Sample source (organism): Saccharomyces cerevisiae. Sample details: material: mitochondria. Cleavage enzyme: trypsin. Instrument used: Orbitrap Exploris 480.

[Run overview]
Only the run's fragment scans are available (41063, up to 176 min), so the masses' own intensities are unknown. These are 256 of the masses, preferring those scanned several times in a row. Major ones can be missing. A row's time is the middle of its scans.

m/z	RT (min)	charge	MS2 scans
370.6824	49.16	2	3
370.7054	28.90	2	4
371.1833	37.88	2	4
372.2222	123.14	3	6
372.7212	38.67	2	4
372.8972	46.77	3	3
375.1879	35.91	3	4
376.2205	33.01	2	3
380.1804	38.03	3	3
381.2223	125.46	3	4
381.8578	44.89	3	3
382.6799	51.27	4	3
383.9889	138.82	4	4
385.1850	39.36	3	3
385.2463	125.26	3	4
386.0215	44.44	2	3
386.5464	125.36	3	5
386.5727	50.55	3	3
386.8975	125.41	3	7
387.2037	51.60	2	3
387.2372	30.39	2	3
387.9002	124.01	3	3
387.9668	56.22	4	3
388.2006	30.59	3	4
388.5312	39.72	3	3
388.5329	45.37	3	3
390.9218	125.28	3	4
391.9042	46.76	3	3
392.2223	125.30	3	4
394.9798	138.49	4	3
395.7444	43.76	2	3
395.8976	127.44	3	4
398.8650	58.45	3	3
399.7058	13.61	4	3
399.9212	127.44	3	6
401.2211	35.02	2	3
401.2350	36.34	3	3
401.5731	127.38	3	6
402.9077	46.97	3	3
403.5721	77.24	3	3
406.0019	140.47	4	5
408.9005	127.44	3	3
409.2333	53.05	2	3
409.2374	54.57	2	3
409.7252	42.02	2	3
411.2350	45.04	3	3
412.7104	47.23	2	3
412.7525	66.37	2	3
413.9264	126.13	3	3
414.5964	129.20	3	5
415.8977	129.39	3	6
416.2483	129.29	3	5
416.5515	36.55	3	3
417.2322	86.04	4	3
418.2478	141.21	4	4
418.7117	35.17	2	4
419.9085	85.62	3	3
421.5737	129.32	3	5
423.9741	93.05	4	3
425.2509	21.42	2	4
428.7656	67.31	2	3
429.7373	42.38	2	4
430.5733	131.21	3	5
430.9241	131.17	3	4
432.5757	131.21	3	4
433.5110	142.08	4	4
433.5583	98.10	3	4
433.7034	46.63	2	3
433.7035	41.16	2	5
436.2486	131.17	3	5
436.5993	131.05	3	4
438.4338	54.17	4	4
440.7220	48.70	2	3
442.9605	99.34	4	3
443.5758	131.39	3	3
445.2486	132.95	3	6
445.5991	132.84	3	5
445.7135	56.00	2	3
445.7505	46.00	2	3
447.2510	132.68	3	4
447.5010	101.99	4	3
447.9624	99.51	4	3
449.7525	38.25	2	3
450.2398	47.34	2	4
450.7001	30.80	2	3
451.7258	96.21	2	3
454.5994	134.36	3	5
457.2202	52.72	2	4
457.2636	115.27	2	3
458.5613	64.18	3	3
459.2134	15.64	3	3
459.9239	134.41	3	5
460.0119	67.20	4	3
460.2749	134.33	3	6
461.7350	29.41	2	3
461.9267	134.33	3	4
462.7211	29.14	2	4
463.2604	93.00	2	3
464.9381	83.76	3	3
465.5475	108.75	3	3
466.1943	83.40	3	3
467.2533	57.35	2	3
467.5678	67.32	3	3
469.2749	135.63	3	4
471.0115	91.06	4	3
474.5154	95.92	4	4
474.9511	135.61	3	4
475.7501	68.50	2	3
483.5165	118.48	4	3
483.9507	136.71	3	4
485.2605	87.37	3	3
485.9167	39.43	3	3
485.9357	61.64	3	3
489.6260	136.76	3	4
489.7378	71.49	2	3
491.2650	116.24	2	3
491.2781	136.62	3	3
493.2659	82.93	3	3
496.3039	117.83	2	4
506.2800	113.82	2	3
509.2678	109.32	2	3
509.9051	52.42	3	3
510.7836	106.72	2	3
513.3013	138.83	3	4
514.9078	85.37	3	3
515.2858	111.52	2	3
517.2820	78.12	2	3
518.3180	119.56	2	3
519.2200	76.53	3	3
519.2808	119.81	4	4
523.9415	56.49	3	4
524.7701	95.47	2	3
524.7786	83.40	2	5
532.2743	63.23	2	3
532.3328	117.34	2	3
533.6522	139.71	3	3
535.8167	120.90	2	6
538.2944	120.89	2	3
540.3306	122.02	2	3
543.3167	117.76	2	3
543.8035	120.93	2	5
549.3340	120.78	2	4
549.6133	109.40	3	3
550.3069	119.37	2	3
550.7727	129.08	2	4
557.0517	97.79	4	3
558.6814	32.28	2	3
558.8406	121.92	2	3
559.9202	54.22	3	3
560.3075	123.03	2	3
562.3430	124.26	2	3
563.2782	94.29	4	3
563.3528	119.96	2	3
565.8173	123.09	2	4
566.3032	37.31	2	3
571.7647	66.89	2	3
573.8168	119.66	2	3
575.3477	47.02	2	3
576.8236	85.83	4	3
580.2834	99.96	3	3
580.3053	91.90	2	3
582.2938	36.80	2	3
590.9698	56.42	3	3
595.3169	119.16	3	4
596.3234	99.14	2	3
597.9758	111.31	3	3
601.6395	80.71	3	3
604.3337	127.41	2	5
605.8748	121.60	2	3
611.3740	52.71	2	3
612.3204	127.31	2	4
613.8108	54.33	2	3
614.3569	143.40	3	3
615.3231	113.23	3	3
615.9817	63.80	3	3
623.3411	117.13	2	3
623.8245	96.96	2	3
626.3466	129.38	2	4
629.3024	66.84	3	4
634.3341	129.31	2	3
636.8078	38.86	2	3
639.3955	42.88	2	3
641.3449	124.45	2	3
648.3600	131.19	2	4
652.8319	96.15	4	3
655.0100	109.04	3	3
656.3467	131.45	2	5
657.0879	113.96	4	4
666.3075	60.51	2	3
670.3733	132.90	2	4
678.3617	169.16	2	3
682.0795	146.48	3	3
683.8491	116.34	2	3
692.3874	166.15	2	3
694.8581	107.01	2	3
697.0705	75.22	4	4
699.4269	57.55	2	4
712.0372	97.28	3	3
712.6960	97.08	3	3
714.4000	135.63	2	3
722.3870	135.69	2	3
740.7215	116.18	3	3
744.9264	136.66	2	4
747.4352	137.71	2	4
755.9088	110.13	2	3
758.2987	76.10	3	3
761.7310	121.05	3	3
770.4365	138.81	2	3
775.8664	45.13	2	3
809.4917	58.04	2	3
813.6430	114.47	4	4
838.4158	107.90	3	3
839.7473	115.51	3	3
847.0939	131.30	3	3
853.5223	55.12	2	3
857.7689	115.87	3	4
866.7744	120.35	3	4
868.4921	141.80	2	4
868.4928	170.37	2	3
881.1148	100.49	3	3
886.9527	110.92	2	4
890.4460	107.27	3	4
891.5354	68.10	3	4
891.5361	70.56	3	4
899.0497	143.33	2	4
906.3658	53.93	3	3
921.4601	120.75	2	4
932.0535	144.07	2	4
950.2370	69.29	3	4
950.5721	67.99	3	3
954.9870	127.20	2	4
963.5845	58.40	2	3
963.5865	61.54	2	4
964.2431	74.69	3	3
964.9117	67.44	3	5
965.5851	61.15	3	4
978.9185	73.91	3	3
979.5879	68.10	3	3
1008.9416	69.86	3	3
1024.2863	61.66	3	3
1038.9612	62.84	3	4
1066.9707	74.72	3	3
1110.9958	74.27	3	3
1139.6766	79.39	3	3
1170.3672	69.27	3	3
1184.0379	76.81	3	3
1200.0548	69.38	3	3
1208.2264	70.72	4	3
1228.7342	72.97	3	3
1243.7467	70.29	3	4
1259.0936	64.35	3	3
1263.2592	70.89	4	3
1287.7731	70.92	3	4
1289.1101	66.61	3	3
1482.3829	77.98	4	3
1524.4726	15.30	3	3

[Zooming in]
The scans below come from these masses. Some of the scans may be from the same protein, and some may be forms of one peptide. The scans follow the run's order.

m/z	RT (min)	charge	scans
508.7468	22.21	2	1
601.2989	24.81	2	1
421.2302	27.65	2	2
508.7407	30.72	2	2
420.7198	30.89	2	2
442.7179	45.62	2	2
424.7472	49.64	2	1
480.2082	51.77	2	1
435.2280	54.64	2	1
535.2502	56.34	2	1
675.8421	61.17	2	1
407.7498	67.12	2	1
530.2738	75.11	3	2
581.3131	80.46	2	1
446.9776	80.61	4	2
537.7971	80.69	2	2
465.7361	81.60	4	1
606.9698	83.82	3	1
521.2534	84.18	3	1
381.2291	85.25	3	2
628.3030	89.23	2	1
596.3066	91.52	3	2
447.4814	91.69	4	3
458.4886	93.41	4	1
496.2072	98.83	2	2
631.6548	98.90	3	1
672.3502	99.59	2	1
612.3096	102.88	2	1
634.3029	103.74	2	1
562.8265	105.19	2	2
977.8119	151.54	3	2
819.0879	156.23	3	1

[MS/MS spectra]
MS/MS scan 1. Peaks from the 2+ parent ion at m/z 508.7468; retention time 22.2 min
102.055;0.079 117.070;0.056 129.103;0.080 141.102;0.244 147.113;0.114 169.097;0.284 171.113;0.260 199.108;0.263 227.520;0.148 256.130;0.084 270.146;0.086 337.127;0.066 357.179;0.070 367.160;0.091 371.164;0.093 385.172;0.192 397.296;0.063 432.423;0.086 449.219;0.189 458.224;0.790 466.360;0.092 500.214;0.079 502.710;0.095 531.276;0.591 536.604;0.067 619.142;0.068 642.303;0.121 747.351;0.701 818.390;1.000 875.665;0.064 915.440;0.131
Interpretation: TPASEPSAEK (prob. 99%)
From: Small ribosomal subunit protein uS7m (RSM7, P47150)
Ion assignments:
ion	m/z
immonium E	102.055
y1-H2O	129.103
int PA-CO	141.102
y1	147.113
int PA	169.097
a2	171.113
b2	199.108
int PAS	256.130
b3	270.146
b4	357.179
int PASE	385.172
y9-H2O(2+)	449.219
y9(2+)	458.224
y5	531.276
y6-H2O	642.303
y7	747.351
y8	818.390
y9	915.440

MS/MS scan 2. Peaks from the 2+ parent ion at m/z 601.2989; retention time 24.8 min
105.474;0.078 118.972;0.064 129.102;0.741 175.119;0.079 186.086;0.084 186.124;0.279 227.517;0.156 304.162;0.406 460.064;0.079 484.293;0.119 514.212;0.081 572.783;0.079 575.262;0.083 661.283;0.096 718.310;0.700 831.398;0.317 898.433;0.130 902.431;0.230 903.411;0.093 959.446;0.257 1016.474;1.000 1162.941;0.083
Interpretation: GKGGALGGANDER (prob. 99%)
From: Mitochondrial inner membrane m-AAA protease component YTA10 (AFG3, P39925)
Ion assignments:
ion	m/z
y1	175.119
int AN	186.086
b2	186.124
y2	304.162
b6	484.293
y12(2+)	572.783
y6	661.283
y7	718.310
y8	831.398
b11	898.433
y9	902.431
y10	959.446
y11	1016.474

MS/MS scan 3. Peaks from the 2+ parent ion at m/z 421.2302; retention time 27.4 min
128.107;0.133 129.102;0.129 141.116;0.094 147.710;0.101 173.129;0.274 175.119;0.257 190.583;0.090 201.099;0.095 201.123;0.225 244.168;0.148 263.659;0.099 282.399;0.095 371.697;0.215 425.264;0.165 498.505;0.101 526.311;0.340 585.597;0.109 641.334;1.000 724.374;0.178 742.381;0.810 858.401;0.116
Interpretation: VTDTLHR (prob. 99%)
From: Cytochrome c oxidase assembly protein COX14 (COX14, P39103)
Ion assignments:
ion	m/z
a2	173.129
y1	175.119
b2	201.123
y4(2+)	263.659
y6(2+)	371.697
y3	425.264
y4	526.311
y5	641.334
y6-H2O	724.374
y6	742.381

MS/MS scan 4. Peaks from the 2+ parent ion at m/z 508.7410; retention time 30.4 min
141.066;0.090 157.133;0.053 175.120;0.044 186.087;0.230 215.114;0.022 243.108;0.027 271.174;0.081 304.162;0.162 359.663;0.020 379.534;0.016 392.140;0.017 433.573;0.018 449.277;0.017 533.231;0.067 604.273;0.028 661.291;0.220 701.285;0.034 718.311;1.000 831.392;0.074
Relative to scan 2, this peptide measures about 185.12 Da lighter. Shared peaks include scan 2's y1, y2, y6, y7 and y8.
Interpretation: GGALGGANDER (prob. 99%)
From: Mitochondrial inner membrane m-AAA protease component YTA10 (AFG3, P39925)
Ion assignments:
ion	m/z
y1	175.120
b3	186.087
int GAN	243.108
y2	304.162
y7(2+)	359.663
y4	533.231
y5	604.273
y6	661.291
y7-NH3	701.285
y7	718.311
y8	831.392

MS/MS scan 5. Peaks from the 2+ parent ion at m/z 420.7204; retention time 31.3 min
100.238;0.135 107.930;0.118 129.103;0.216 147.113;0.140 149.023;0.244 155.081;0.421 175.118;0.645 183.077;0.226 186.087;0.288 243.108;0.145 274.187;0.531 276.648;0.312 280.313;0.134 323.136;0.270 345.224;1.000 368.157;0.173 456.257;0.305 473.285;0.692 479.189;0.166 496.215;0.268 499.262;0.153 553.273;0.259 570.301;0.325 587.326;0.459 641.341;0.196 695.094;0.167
Interpretation: [Gln->pyro-Glu]-QAANQAVR (prob. 99%)
From: Tricarboxylate transport protein (CTP1, P38152)
Ion assignments:
ion	m/z
a2	155.081
y1	175.118
b2	183.077
int AN	186.087
int NQ	243.108
y2	274.187
y3	345.224
b4	368.157
y4-NH3	456.257
y4	473.285
b5-NH3	479.189
b5	496.215
y5-NH3	570.301
y5	587.326
y6-NH3	641.341

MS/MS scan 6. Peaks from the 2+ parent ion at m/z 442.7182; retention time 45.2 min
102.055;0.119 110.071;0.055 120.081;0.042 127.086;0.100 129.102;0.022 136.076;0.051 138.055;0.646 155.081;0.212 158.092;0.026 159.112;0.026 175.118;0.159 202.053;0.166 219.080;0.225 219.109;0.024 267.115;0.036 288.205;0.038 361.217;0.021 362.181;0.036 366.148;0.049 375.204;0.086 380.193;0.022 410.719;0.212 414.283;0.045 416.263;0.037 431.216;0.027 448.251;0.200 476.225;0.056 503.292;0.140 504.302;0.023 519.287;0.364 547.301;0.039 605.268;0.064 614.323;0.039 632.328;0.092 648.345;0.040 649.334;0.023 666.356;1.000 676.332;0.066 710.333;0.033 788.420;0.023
Interpretation: AM[Oxidation]FASSVR (prob. 99%)
From: Small ribosomal subunit protein uS4m (NAM9, P27929)
Ion assignments:
ion	m/z
immonium F	120.081
b2-CH4SO	155.081
y1-NH3	158.092
y1	175.118
b2	219.080
y3	361.217
b3	366.148
precursor-CH4SO(2+)	410.719
y4	448.251
y5	519.287
y6-H2O	648.345
y6-NH3	649.334
y6	666.356

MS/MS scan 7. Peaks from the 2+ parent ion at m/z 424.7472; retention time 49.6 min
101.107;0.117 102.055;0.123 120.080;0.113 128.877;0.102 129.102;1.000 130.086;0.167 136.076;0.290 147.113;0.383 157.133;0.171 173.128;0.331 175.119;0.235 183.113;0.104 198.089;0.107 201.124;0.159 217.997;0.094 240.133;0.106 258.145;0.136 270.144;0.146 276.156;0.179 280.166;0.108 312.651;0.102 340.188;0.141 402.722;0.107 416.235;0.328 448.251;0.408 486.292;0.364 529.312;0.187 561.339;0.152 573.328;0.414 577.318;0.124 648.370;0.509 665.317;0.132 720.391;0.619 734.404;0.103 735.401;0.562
Interpretation: KFSPLEK (prob. 98%)
From: Cysteine--tRNA ligase (YNL247W, P53852)
Ion assignments:
ion	m/z
a1	101.107
immonium E	102.055
immonium F	120.080
y1-H2O	129.102
y1-NH3	130.086
y1	147.113
y2-H2O	258.145
y2	276.156
int PLE	340.188
precursor-NH3(2+)	416.235
y4	486.292
y6	720.391

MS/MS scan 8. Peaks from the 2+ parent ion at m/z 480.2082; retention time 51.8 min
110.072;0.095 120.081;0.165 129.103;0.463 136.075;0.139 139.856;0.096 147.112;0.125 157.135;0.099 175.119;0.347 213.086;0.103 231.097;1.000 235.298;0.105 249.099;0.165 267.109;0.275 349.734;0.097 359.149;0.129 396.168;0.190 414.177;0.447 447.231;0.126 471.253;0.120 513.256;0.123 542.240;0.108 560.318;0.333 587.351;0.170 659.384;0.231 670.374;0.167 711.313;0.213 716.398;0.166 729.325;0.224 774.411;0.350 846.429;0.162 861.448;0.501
Interpretation: EHFVESPD (prob. 98%)
From: Probable 2-methylcitrate dehydratase (PDH1, Q12428)
Ion assignments:
ion	m/z
immonium H	110.072
immonium F	120.081
y2-H2O	213.086
y2	231.097
b2-H2O	249.099
b2	267.109
b3-H2O	396.168
b3	414.177
b6-H2O	711.313
b6	729.325

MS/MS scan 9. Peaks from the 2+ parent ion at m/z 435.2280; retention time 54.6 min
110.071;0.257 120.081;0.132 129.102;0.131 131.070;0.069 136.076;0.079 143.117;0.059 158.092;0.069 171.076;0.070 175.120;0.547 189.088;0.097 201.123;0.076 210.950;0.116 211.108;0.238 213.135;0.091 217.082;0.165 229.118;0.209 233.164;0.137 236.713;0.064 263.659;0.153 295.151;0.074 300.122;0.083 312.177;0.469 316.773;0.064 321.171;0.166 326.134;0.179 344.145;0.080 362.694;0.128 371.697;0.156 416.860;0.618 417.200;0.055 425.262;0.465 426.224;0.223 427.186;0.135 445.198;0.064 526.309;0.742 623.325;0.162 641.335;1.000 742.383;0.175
Relative to scan 3, this peptide measures about 28.00 Da heavier. The peaks in common include that scan's y1, y3, y4, y4(2+), y5, y6 and y6(2+). Moved by the same mass: scan 3's b2 to 229.118.
Interpretation: [Formyl]-VTDTLHR (prob. 90%)
From: Cytochrome c oxidase assembly protein COX14 (COX14, P39103)
Ion assignments:
ion	m/z
immonium H	110.071
y1-NH3	158.092
y1	175.120
int TD-CO	189.088
a2	201.123
b2-H2O	211.108
int TD	217.082
b2	229.118
y4(2+)	263.659
y2-NH3	295.151
y2	312.177
y5(2+)	321.171
b3-H2O	326.134
b3	344.145
y6-H2O(2+)	362.694
y6(2+)	371.697
y3	425.262
precursor-H2O(2+)	426.224
b4-H2O	427.186
y4	526.309
y5-H2O	623.325
y5	641.335
y6	742.383

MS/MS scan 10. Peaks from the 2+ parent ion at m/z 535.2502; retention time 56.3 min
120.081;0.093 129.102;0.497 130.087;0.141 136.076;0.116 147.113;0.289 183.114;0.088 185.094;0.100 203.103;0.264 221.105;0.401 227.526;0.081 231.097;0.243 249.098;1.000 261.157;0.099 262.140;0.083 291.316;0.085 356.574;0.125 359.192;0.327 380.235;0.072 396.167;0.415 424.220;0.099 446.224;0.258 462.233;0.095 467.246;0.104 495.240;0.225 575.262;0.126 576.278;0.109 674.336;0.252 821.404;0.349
Interpretation: [Glu->pyro-Glu]-EHFVESPDK (prob. 75%)
From: Probable 2-methylcitrate dehydratase (PDH1, Q12428), if the peptide is right
Ion assignments:
ion	m/z
immonium F	120.081
y1-H2O	129.102
y1-NH3	130.087
y1	147.113
int SP	185.094
a2	221.105
b2	249.098
y2	262.140
y3	359.192
b3	396.167
y4	446.224
b4	495.240
y5	575.262
y6	674.336
y7	821.404

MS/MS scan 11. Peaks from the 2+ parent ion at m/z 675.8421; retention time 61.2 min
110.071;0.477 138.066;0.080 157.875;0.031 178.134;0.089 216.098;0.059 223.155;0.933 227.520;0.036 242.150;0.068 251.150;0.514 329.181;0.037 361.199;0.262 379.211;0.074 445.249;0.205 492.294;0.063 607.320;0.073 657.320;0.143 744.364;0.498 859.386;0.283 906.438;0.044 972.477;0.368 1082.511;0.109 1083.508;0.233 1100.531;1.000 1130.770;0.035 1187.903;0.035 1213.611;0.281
Interpretation: HIQIDSPDVNGR (prob. 99%)
From: Mitochondrial inner membrane m-AAA protease component YTA10 (AFG3, P39925)
Ion assignments:
ion	m/z
immonium H	110.071
a2	223.155
int IQ	242.150
b2	251.150
b3-H2O	361.199
b3	379.211
y4	445.249
b4	492.294
b5	607.320
y6	657.320
y7	744.364
y8	859.386
b8	906.438
y9	972.477
y10-H2O	1082.511
y10-NH3	1083.508
y10	1100.531
y11	1213.611

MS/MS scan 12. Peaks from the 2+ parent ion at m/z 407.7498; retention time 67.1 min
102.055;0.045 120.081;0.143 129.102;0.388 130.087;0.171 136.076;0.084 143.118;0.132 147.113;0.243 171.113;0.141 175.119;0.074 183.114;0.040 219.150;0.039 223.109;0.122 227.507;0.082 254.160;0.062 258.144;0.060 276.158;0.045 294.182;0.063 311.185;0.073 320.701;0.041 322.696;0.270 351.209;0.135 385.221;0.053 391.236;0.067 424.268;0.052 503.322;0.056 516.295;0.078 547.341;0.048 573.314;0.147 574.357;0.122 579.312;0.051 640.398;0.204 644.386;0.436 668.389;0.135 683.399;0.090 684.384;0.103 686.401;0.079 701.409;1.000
Interpretation: LGPRPFK (prob. 99%)
From: Mitochondrial inner membrane m-AAA protease component YTA10 (AFG3, P39925)
Ion assignments:
ion	m/z
immonium F	120.081
y1-H2O	129.102
y1-NH3	130.087
a2	143.118
y1	147.113
b2	171.113
int PR	254.160
y2	294.182
int GPR	311.185
y5(2+)	322.696
y6(2+)	351.209
y3	391.236
b4	424.268
y4	547.341
a6	640.398
y5	644.386
b6	668.389
y6-NH3	684.384
y6	701.409

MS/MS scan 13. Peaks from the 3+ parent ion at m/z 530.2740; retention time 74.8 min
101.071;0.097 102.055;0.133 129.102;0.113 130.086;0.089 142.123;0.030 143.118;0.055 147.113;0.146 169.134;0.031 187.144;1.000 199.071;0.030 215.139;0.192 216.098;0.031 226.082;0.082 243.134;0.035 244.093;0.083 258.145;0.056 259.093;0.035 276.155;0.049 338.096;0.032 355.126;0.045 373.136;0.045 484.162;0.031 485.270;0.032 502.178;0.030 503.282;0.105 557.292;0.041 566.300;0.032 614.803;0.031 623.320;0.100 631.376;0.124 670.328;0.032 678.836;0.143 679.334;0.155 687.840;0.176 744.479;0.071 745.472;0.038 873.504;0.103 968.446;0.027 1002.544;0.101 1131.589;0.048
Interpretation: TLENEEEIKNLEK (prob. 99%)
From: Respiratory supercomplex factor 1, mitochondrial (RCF1, Q03713)
Ion assignments:
ion	m/z
immonium E	102.055
y1-H2O	129.102
y1-NH3	130.086
y1	147.113
a2	187.144
b2	215.139
int EN-CO	216.098
int EN-H2O	226.082
int LE	243.134
int EN	244.093
y2-H2O	258.145
int EE	259.093
y2	276.155
int ENE-H2O	355.126
int ENE	373.136
y4-H2O	485.270
int ENEE	502.178
y4	503.282
y9-H2O(2+)	557.292
y9(2+)	566.300
y10-NH3(2+)	614.803
y10(2+)	623.320
y5	631.376
y11-H2O(2+)	678.836
y11-NH3(2+)	679.334
y11(2+)	687.840
y7	873.504
y8	1002.544
y9	1131.589

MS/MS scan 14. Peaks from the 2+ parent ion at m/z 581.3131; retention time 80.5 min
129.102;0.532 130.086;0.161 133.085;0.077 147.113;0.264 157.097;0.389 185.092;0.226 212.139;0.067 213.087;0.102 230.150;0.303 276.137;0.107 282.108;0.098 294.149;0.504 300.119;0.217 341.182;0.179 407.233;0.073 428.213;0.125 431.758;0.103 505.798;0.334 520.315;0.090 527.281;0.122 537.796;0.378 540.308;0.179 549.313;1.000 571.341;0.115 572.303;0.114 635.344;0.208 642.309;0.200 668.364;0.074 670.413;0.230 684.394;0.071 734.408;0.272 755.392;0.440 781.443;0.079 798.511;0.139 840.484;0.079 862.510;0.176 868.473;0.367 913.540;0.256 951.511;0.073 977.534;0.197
Interpretation: SPDKVDLIM[Oxidation]K (prob. 99%)
From: Probable 2-methylcitrate dehydratase (PDH1, Q12428)
Ion assignments:
ion	m/z
y1-H2O	129.102
y1-NH3	130.086
y1	147.113
a2	157.097
b2	185.092
int PD	213.087
y2-CH4SO	230.150
y2-H2O	276.137
b3-H2O	282.108
y2	294.149
b3	300.119
int PDK	341.182
y3	407.233
b4	428.213
y7(2+)	431.758
y9-CH4SO(2+)	505.798
y4	520.315
b5	527.281
y9(2+)	537.796
precursor-CH4SO(2+)	549.313
y5-CH4SO	571.341
precursor-H2O(2+)	572.303
y5	635.344
b6	642.309
int PDKVDL	668.364
y6-CH4SO	670.413
y6	734.408
b7	755.392
y7-CH4SO	798.511
a8	840.484
y7	862.510
b8	868.473
y8-CH4SO	913.540
b9-CH4SO	951.511
y8	977.534

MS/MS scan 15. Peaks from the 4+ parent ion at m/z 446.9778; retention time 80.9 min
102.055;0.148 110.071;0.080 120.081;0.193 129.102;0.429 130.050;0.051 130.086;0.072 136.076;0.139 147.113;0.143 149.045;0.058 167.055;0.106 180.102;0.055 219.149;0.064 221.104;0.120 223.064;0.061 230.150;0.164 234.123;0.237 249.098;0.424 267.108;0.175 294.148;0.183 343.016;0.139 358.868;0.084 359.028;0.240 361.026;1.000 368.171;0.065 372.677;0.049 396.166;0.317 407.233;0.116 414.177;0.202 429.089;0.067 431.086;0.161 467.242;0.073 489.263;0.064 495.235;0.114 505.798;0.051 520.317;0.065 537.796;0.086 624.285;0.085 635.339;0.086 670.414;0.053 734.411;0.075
Interpretation: none found

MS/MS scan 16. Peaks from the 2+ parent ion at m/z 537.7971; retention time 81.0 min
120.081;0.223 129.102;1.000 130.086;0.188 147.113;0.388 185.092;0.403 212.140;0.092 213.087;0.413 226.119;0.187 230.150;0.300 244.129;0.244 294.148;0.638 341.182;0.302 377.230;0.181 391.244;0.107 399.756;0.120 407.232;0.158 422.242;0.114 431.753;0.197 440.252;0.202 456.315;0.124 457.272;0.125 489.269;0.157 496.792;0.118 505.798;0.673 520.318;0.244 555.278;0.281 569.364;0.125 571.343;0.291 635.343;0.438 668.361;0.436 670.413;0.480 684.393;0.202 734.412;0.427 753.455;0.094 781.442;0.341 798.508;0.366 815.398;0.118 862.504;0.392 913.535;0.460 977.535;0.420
Against scan 14, the neutral mass is about 87.03 Da lighter. Recurring here: that scan's y2, y3, y4, y5, y6, y7, y7(2+) and y8. Moved by the same mass: that scan's b3 to 213.087 (b2 here), b4 to 341.182 (b3 here), b5 to 440.252 (b4 here), b6 to 555.278 (b5 here), b7 to 668.361 (b6 here).
Interpretation: PDKVDLIM[Oxidation]K (prob. 99%)
From: Probable 2-methylcitrate dehydratase (PDH1, Q12428)
Ion assignments:
ion	m/z
y1-H2O	129.102
y1-NH3	130.086
y1	147.113
a2	185.092
b2	213.087
y2-CH4SO	230.150
int DK	244.129
y2	294.148
b3	341.182
y7-CH4SO(2+)	399.756
y3	407.232
b4-H2O	422.242
y7(2+)	431.753
b4	440.252
y4-CH4SO	456.315
y8-CH4SO(2+)	457.272
y8(2+)	489.269
precursor-CH4SO(2+)	505.798
y4	520.318
b5	555.278
y5-CH4SO	571.343
y5	635.343
b6	668.361
y6-CH4SO	670.413
y6	734.412
a7	753.455
b7	781.442
y7-CH4SO	798.508
y7	862.504
y8-CH4SO	913.535
y8	977.535

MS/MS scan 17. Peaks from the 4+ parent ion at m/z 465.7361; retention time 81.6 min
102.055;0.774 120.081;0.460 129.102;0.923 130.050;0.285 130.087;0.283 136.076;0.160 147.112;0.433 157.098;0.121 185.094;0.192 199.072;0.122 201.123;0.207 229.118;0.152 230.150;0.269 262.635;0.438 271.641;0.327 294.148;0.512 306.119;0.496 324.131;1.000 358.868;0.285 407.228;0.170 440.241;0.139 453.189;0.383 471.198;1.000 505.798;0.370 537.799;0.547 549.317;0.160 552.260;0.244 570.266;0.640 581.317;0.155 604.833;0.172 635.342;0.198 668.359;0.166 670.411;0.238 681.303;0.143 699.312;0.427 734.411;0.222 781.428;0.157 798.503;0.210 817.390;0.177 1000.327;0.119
Interpretation: EH[Carbamidomethyl]FVESPDKVDLIM[Oxidation]K (prob. 40%); [Carbamidomethyl]-EHFVESPDKVDLIM[Oxidation]K (prob. 20%); E[Carbamidomethyl]HFVESPDKVDLIM[Oxidation]K (prob. 10%)
Positional isomers that this scan does not fully resolve.
From: Probable 2-methylcitrate dehydratase (PDH1, Q12428), if the peptide is right
Ion assignments for the leading candidate:
ion	m/z
a1	102.055
immonium F	120.081
y1-H2O	129.102
y1-NH3	130.087
y1	147.112
int VE-CO	201.123
int VE	229.118
y2-CH4SO	230.150
y2	294.148
b2-H2O	306.119
b2	324.131
y9(3+)	358.868
y3	407.228
b3-H2O	453.189
b3	471.198
y9-CH4SO(2+)	505.798
y9(2+)	537.799
y10-CH4SO(2+)	549.317
b4-H2O	552.260
b4	570.266
y10(2+)	581.317
y5	635.342
int PDKVDL	668.359
y6-CH4SO	670.411
b5-H2O	681.303
b5	699.312
y6	734.411
y7-CH4SO	798.503

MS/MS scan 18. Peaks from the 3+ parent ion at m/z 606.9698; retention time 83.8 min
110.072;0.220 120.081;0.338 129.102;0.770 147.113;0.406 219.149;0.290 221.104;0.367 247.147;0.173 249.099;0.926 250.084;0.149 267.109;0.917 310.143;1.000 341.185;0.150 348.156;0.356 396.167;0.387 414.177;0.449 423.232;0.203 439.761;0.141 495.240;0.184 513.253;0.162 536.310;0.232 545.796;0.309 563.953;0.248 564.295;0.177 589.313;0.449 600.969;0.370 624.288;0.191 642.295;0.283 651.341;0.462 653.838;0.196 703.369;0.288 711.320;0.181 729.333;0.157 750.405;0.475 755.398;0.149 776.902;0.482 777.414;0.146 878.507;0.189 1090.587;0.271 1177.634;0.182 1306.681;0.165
Compared with scan 8, the neutral mass is about 859.49 Da heavier. Shared peaks include scan 8's b2, b3 and b6. Shifted by that mass: scan 8's y2 to 1090.587 (y9 here).
Interpretation: EHFVESPDKVDLIM[Dioxidation]K (prob. 90%)
From: Probable 2-methylcitrate dehydratase (PDH1, Q12428)
Ion assignments:
ion	m/z
immonium H	110.072
immonium F	120.081
y1-H2O	129.102
y1	147.113
int FV-CO	219.149
int FV	247.147
b2-H2O	249.099
b2	267.109
y2	310.143
int PDK	341.185
b3-H2O	396.167
b3	414.177
y3	423.232
y7(2+)	439.761
b4-H2O	495.240
b4	513.253
y4	536.310
y9(2+)	545.796
y10(2+)	589.313
precursor-H2O(3+)	600.969
b5-H2O	624.288
b5	642.295
y5	651.341
y11(2+)	653.838
y12(2+)	703.369
b6-H2O	711.320
b6	729.333
y6	750.405
b13(2+)	755.398
y13(2+)	776.902
y7	878.507
y9	1090.587
y10	1177.634
y11	1306.681

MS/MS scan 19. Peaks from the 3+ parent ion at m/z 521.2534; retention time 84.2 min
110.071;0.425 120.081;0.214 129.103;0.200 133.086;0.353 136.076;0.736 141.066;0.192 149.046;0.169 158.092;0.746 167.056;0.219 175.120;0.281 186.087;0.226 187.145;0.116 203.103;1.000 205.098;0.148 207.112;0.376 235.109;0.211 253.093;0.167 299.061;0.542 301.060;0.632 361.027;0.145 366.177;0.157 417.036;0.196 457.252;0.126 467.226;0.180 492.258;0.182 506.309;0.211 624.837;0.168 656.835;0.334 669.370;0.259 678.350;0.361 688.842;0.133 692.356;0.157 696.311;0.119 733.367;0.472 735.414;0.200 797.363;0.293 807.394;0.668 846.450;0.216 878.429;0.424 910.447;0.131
Interpretation: NATLDHITNM[Oxidation]IM[Oxidation]R (prob. 90%)
From: Small ribosomal subunit protein uS7m (RSM7, P47150)
Ion assignments:
ion	m/z
immonium H	110.071
a2	158.092
y1	175.120
b2	186.087
y11-CH4SO(2+)	656.835
y11(2+)	688.842
y5	696.311
y6-CH4SO	733.367
y6	797.363
y7-CH4SO	846.450
y7	910.447

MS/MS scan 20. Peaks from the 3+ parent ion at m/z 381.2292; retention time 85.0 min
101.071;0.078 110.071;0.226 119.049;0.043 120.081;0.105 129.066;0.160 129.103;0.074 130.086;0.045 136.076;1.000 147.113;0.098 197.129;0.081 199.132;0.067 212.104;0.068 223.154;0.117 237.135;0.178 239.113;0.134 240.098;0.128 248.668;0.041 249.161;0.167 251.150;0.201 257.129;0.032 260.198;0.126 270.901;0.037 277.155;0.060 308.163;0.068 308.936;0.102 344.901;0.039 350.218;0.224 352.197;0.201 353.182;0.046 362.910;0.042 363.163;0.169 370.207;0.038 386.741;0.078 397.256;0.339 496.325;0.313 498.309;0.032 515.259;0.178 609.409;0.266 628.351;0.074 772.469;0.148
Interpretation: QQIYLVHLK (prob. 99%)
From: Mitochondrial inner membrane m-AAA protease component YTA10 (AFG3, P39925)
Ion assignments:
ion	m/z
a1	101.071
immonium H	110.071
y1-H2O	129.103
y1-NH3	130.086
immonium Y	136.076
y1	147.113
y3(2+)	199.132
int HL-CO	223.154
int VH	237.135
b2-H2O	239.113
b2-NH3	240.098
y4(2+)	248.668
int IY-CO	249.161
int HL	251.150
b2	257.129
y2	260.198
int IY	277.155
int LVH	350.218
b3-H2O	352.197
b3-NH3	353.182
b3	370.207
y6(2+)	386.741
y3	397.256
y4	496.325
b4-H2O	515.259
y5	609.409
b5-H2O	628.351
y6	772.469

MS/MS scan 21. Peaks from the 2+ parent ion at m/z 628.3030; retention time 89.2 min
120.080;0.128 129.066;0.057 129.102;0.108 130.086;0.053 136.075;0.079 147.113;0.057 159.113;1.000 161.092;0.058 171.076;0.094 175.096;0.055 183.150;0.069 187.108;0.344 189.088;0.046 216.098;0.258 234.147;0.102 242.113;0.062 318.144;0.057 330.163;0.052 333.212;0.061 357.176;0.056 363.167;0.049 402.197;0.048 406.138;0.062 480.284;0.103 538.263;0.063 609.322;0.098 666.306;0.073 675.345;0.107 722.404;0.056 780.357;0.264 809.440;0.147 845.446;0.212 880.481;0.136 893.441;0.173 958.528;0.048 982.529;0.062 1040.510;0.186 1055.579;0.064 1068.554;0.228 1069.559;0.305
Interpretation: TNFLNM[Dioxidation]QIDK (prob. 85%)
From: Probable 2-methylcitrate dehydratase (PDH1, Q12428)
Ion assignments:
ion	m/z
immonium F	120.080
y1-H2O	129.102
y1-NH3	130.086
y1	147.113
b2	216.098
int QID	357.176
b3	363.167
int NM[Dioxidation]Q	406.138
y6	780.357
y7	893.441
y8	1040.510

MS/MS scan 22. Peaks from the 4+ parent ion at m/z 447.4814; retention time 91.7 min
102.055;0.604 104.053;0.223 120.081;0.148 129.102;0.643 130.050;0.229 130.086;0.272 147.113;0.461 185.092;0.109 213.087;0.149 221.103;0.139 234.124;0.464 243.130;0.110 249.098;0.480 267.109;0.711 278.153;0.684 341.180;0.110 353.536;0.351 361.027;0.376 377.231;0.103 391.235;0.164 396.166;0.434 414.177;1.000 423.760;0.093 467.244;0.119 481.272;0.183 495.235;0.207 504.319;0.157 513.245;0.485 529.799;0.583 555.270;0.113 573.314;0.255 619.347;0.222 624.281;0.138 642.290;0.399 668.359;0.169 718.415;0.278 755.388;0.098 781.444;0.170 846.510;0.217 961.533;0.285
Compared with scan 18, the neutral mass is about 31.99 Da lighter. Recurring here: scan 18's b2, b3, b4, b5, b13(2+) and y1. Moved by the same mass: scan 18's y2 to 278.153, y3 to 391.235, y4 to 504.319, y5 to 619.347, y6 to 718.415.
Interpretation: EHFVESPDKVDLIMK (prob. 99%)
From: Probable 2-methylcitrate dehydratase (PDH1, Q12428)
Ion assignments:
ion	m/z
a1	102.055
immonium M	104.053
immonium F	120.081
y1-H2O	129.102
y1-NH3	130.086
y1	147.113
int SP	185.092
int PD	213.087
b2-H2O	249.098
b2	267.109
y2	278.153
int PDK	341.180
y9(3+)	353.536
y3	391.235
b3-H2O	396.166
b3	414.177
y7(2+)	423.760
y8(2+)	481.272
b4-H2O	495.235
y4	504.319
b4	513.245
y9(2+)	529.799
y10(2+)	573.314
y5	619.347
b5-H2O	624.281
b5	642.290
int PDKVDL	668.359
y6	718.415
b13(2+)	755.388
y7	846.510
y8	961.533

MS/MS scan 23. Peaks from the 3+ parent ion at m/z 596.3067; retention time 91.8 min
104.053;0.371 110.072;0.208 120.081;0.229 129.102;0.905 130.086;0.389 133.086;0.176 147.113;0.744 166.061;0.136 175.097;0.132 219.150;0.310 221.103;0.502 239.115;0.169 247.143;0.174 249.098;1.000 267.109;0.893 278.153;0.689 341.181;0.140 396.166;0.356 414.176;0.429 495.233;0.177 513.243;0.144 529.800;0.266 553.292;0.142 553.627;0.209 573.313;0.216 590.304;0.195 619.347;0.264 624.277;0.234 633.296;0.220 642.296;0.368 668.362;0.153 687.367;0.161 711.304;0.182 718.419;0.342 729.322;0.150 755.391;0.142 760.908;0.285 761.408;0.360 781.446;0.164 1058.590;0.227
The same neutral mass as scan 22, in a different charge state and at about the same time. Recurring here: scan 22's b5, b13(2+), y1, y2, y5, y6, y9(2+) and y10(2+).
Interpretation: EHFVESPDKVDLIMK (prob. 99%)
From: Probable 2-methylcitrate dehydratase (PDH1, Q12428)
Ion assignments:
ion	m/z
immonium M	104.053
immonium H	110.072
immonium F	120.081
y1-H2O	129.102
y1-NH3	130.086
y1	147.113
int FV-CO	219.150
a2	239.115
int FV	247.143
b2-H2O	249.098
b2	267.109
y2	278.153
int PDK	341.181
b3-H2O	396.166
b3	414.176
b4-H2O	495.233
b4	513.243
y9(2+)	529.800
y14(3+)	553.292
y14(3+) isotope	553.627
y10(2+)	573.313
precursor-H2O(3+)	590.304
y5	619.347
b5-H2O	624.277
b11-H2O(2+)	633.296
b5	642.296
int PDKVDL	668.362
y12(2+)	687.367
b6-H2O	711.304
y6	718.419
b6	729.322
b13(2+)	755.391
y13(2+)	760.908
y13(2+) isotope	761.408
y9	1058.590

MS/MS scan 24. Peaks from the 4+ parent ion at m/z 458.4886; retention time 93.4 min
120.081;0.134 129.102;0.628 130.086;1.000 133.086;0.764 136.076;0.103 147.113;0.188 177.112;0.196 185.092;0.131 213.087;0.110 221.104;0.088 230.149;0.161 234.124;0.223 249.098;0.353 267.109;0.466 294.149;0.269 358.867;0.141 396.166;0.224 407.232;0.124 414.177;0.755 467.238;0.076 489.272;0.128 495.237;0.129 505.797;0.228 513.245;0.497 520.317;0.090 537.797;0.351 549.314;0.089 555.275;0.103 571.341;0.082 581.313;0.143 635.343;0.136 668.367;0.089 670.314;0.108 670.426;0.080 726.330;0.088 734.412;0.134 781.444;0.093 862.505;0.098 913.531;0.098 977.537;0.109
Interpretation: no confident match

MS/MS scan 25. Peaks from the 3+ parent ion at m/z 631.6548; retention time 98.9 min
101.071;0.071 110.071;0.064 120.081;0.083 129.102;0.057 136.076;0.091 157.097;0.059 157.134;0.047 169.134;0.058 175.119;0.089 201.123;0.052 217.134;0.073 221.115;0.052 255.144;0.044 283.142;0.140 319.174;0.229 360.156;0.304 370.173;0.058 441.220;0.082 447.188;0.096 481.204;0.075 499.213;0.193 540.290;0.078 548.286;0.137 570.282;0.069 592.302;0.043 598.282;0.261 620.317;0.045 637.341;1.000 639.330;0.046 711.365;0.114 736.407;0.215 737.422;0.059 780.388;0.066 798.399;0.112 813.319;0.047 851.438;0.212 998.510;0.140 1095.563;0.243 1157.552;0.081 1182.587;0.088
Interpretation: PGQSEVISPFDVPVHER (prob. 99%)
From: Small ribosomal subunit protein uS4m (NAM9, P27929)
Ion assignments:
ion	m/z
immonium Q	101.071
immonium H	110.071
immonium F	120.081
y1	175.119
int IS	201.123
y3(2+)	221.115
a3	255.144
b3	283.142
y5(2+)	319.174
int PFD	360.156
b4	370.173
y3	441.220
int SPFD	447.188
b5-H2O	481.204
b5	499.213
y4	540.290
y9(2+)	548.286
b6	598.282
y5-NH3	620.317
y5	637.341
y11-H2O(2+)	639.330
b7	711.365
y6	736.407
b8-H2O	780.388
b8	798.399
y7	851.438
y8	998.510
y9	1095.563
b11	1157.552
y10	1182.587

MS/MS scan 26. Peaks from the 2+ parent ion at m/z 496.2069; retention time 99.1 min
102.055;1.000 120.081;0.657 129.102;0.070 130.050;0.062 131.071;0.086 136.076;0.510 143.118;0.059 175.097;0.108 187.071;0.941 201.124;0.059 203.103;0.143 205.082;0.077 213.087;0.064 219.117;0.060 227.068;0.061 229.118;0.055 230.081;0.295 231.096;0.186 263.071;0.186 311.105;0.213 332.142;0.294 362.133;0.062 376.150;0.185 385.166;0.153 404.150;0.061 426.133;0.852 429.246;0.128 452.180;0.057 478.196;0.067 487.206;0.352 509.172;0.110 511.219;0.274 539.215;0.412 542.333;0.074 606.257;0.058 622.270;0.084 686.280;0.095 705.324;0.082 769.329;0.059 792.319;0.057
Interpretation: YM[Oxidation]DLFTEG (prob. 99%)
From: Probable 2-methylcitrate dehydratase (PDH1, Q12428)
Ion assignments:
ion	m/z
immonium E	102.055
immonium F	120.081
immonium Y	136.076
y2-H2O	187.071
int DL-CO	201.124
int TE-CO	203.103
y2	205.082
int TE-H2O	213.087
int DL	229.118
int TE	231.096
int M[Oxidation]D	263.071
b2	311.105
b3-CH4SO	362.133
int M[Oxidation]DL	376.150
b3	426.133
precursor-H2O(2+)	487.206
a4	511.219
b4	539.215
b5	686.280
b6-H2O	769.329

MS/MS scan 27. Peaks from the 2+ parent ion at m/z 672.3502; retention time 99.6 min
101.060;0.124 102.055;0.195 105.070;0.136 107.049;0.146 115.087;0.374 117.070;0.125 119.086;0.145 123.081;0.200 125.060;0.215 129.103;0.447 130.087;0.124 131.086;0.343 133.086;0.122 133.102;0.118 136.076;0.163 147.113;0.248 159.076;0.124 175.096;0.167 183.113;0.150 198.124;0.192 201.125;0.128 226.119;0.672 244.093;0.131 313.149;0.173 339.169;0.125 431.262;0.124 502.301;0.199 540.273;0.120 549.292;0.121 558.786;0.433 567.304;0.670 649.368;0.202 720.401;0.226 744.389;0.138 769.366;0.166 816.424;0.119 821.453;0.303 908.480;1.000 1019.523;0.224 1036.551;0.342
Interpretation: [Gln->pyro-Glu]-QVPQSTAFANGLK (prob. 99%)
From: External NADH-ubiquinone oxidoreductase 2, mitochondrial (NDE2, Q07500)
Ion assignments:
ion	m/z
y1-H2O	129.103
y1-NH3	130.087
y1	147.113
a2	183.113
int PQ-CO	198.124
int PQ	226.119
int PQS	313.149
y4	431.262
y5	502.301
y11-NH3(2+)	558.786
y11(2+)	567.304
y6	649.368
y7	720.401
y8	821.453
y9	908.480
y10-NH3	1019.523
y10	1036.551

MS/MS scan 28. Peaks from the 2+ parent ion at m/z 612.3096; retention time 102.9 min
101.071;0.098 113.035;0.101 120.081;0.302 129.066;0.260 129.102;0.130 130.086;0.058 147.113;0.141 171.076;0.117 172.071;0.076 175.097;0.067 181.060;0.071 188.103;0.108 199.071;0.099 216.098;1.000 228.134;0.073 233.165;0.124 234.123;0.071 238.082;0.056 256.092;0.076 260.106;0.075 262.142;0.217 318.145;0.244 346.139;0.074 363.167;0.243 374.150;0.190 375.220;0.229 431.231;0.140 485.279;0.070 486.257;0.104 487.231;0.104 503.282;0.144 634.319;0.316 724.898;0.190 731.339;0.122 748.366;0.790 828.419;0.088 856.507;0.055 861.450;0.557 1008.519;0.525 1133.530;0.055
Compared with scan 21, this peptide measures about 31.99 Da lighter. Shared peaks include that scan's b2, b3 and y1. Moved by the same mass: that scan's y6 to 748.366, y7 to 861.450, y8 to 1008.519.
Interpretation: TNFLNMQIDK (prob. 99%)
From: Probable 2-methylcitrate dehydratase (PDH1, Q12428)
Ion assignments:
ion	m/z
immonium Q	101.071
immonium F	120.081
y1-H2O	129.102
y1-NH3	130.086
y1	147.113
a2	188.103
b2-NH3	199.071
b2	216.098
int LN	228.134
int MQ	260.106
y2	262.142
b3-NH3	346.139
b3	363.167
int NMQ	374.150
y3	375.220
y7(2+)	431.231
y4-NH3	486.257
int LNMQ	487.231
y4	503.282
y5	634.319
y6-NH3	731.339
y6	748.366
y7	861.450
y8	1008.519

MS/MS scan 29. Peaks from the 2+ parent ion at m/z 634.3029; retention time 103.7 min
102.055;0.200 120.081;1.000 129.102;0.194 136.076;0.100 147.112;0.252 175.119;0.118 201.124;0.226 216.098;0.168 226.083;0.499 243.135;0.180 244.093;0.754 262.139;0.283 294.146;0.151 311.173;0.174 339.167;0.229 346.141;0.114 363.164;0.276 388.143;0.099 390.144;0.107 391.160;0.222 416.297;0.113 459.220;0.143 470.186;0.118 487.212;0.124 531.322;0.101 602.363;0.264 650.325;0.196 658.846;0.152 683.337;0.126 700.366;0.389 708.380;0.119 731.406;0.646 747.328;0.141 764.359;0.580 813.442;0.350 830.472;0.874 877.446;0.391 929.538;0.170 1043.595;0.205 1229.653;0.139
Interpretation: [Formyl]-TNFLNM[Oxidation]QIDK (prob. 90%)
From: Probable 2-methylcitrate dehydratase (PDH1, Q12428)
Ion assignments:
ion	m/z
a1	102.055
immonium F	120.081
y1-H2O	129.102
y1	147.112
a2	216.098
b2-H2O	226.083
b2	244.093
y2	262.139
a3	363.164
int NM[Oxidation]Q	390.144
b3	391.160
b4-NH3	487.212
y5	650.325
y6-CH4SO	700.366
y6	764.359
y7-CH4SO	813.442
y7	877.446

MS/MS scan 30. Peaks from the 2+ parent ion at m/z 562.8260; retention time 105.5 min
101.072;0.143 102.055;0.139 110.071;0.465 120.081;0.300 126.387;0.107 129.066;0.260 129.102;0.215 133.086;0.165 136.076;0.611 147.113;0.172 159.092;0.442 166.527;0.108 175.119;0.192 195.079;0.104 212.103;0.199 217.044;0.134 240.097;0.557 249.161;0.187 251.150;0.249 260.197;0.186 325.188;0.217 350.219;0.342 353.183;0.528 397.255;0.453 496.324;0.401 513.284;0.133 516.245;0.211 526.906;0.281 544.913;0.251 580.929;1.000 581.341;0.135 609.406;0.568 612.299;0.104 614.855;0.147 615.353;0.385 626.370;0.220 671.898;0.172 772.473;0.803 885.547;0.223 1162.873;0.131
Compared with scan 20, the neutral mass is about 17.03 Da lighter. Recurring here: that scan's y1, y2, y3, y4, y5 and y6. Shifted by that mass: scan 20's b2 to 240.097, b3 to 353.183.
Interpretation: [Gln->pyro-Glu]-QQIYLVHLK (prob. 99%)
From: Mitochondrial inner membrane m-AAA protease component YTA10 (AFG3, P39925)
Ion assignments:
ion	m/z
immonium Q	101.072
immonium H	110.071
y1-H2O	129.102
immonium Y	136.076
y1	147.113
a2	212.103
b2	240.097
int HL	251.150
y2	260.197
a3	325.188
int LVH	350.219
b3	353.183
y3	397.255
y4	496.324
int YLVH	513.284
b4	516.245
y5	609.406
b5-NH3	612.299
y6	772.473
y7	885.547

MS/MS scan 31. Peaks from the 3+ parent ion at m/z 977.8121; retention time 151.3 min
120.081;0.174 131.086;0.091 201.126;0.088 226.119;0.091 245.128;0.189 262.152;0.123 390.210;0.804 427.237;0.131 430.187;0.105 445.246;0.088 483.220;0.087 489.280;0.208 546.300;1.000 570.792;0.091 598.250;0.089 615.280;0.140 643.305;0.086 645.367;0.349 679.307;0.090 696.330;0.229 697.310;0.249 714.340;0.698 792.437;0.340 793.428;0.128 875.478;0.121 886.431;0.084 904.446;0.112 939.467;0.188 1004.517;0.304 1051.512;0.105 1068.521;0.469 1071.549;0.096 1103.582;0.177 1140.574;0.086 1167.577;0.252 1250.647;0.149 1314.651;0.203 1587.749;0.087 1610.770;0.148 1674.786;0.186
Interpretation: ATAGEANVPFLSVSGSEFVEM[Oxidation]FVGVGASR (prob. 99%)
From: Mitochondrial inner membrane m-AAA protease component YTA10 (AFG3, P39925)
Ion assignments:
ion	m/z
immonium F	120.081
b3-H2O	226.119
y2-NH3	245.128
y2	262.152
y4	390.210
b5	430.187
int PFLS	445.246
b6-H2O	483.220
y5	489.280
y6	546.300
b7-NH3	598.250
b7	615.280
y7	645.367
b8-H2O	696.330
b8-NH3	697.310
b8	714.340
y8	792.437
y9-CH4SO	875.478
y9	939.467
y10-CH4SO	1004.517
y10	1068.521
b11	1071.549
y11-CH4SO	1103.582
b12-H2O	1140.574
y11	1167.577
y12-CH4SO	1250.647
y12	1314.651
y15	1587.749
y16	1674.786

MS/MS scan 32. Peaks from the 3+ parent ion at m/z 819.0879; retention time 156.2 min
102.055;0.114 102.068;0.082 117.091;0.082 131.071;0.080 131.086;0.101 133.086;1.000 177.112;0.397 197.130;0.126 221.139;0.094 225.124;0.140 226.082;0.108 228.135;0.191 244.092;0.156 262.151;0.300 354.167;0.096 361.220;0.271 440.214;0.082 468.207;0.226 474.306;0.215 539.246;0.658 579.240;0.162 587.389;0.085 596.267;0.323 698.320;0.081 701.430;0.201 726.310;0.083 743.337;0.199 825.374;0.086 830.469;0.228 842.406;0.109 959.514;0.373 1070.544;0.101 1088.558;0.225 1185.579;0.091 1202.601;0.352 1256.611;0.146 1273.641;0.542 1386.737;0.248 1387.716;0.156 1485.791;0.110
Interpretation: [Gln->pyro-Glu]-QLENAGFVQVIANEEENLLVSR (prob. 99%)
From: Uncharacterized mitochondrial membrane protein FMP10 (FMP10, P40098)
Ion assignments:
ion	m/z
immonium E	102.055
a2	197.130
b2	225.124
int EN-H2O	226.082
int VQ	228.135
int EN	244.092
y2	262.151
b3	354.167
y3	361.220
a4	440.214
b4	468.207
y4	474.306
b5	539.246
b6-NH3	579.240
y5	587.389
b6	596.267
y6	701.430
b7-NH3	726.310
b7	743.337
b8-NH3	825.374
y7	830.469
b8	842.406
y8	959.514
y9-H2O	1070.544
y9	1088.558
y10-NH3	1185.579
y10	1202.601
y11-NH3	1256.611
y11	1273.641
y12	1386.737
y13	1485.791

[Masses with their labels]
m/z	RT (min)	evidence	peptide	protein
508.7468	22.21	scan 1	TPASEPSAEK	RSM7
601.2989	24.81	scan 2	GKGGALGGANDER	AFG3
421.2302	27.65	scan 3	VTDTLHR	COX14
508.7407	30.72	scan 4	GGALGGANDER	AFG3
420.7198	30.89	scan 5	[Gln->pyro-Glu]-QAANQAVR	CTP1
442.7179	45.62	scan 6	AM[Oxidation]FASSVR	NAM9
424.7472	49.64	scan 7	KFSPLEK	YNL247W
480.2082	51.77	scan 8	EHFVESPD	PDH1
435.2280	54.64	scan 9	[Formyl]-VTDTLHR	COX14
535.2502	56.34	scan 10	[Glu->pyro-Glu]-EHFVESPDK (uncertain)	PDH1, if the peptide is right
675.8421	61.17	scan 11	HIQIDSPDVNGR	AFG3
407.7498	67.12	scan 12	LGPRPFK	AFG3
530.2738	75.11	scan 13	TLENEEEIKNLEK	RCF1
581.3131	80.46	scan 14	SPDKVDLIM[Oxidation]K	PDH1
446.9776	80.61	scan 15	not assigned	-
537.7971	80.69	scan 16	PDKVDLIM[Oxidation]K	PDH1
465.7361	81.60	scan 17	EH[Carbamidomethyl]FVESPDKVDLIM[Oxidation]K (only a guess)	PDH1, if the peptide is right
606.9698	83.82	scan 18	EHFVESPDKVDLIM[Dioxidation]K	PDH1
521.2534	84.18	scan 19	NATLDHITNM[Oxidation]IM[Oxidation]R	RSM7
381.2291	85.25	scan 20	QQIYLVHLK	AFG3
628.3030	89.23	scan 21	TNFLNM[Dioxidation]QIDK	PDH1
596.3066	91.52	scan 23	EHFVESPDKVDLIMK	PDH1
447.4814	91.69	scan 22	EHFVESPDKVDLIMK	PDH1
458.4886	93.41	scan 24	not assigned	-
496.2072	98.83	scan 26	YM[Oxidation]DLFTEG	PDH1
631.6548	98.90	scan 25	PGQSEVISPFDVPVHER	NAM9
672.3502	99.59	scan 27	[Gln->pyro-Glu]-QVPQSTAFANGLK	NDE2
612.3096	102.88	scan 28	TNFLNMQIDK	PDH1
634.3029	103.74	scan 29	[Formyl]-TNFLNM[Oxidation]QIDK	PDH1
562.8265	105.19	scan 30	[Gln->pyro-Glu]-QQIYLVHLK	AFG3
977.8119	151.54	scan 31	ATAGEANVPFLSVSGSEFVEM[Oxidation]FVGVGASR	AFG3
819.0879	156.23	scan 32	[Gln->pyro-Glu]-QLENAGFVQVIANEEENLLVSR	FMP10

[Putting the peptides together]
- Scans 1 and 19: 2 peptides of Small ribosomal subunit protein uS7m (RSM7, P47150). These scans cover residues 32-41 and 111-123 of its 247 residues.
- Scans 2, 4, 11, 12, 20, 30 and 31: 6 peptides of Mitochondrial inner membrane m-AAA protease component YTA10 (AFG3, P39925). These scans cover residues 340-368, 397-409, 454-474 and 729-735 of its 761 residues.
- Scans 6 and 25: 2 peptides of Small ribosomal subunit protein uS4m (NAM9, P27929). These scans cover residues 112-119 and 460-476 of its 486 residues.
- Scans 8, 14, 16, 18, 21, 22, 23, 26, 28 and 29: 6 peptides of Probable 2-methylcitrate dehydratase (PDH1, Q12428). These scans cover residues 480-494 and 499-516 of its 516 residues. Scans 10 and 17 may belong here too.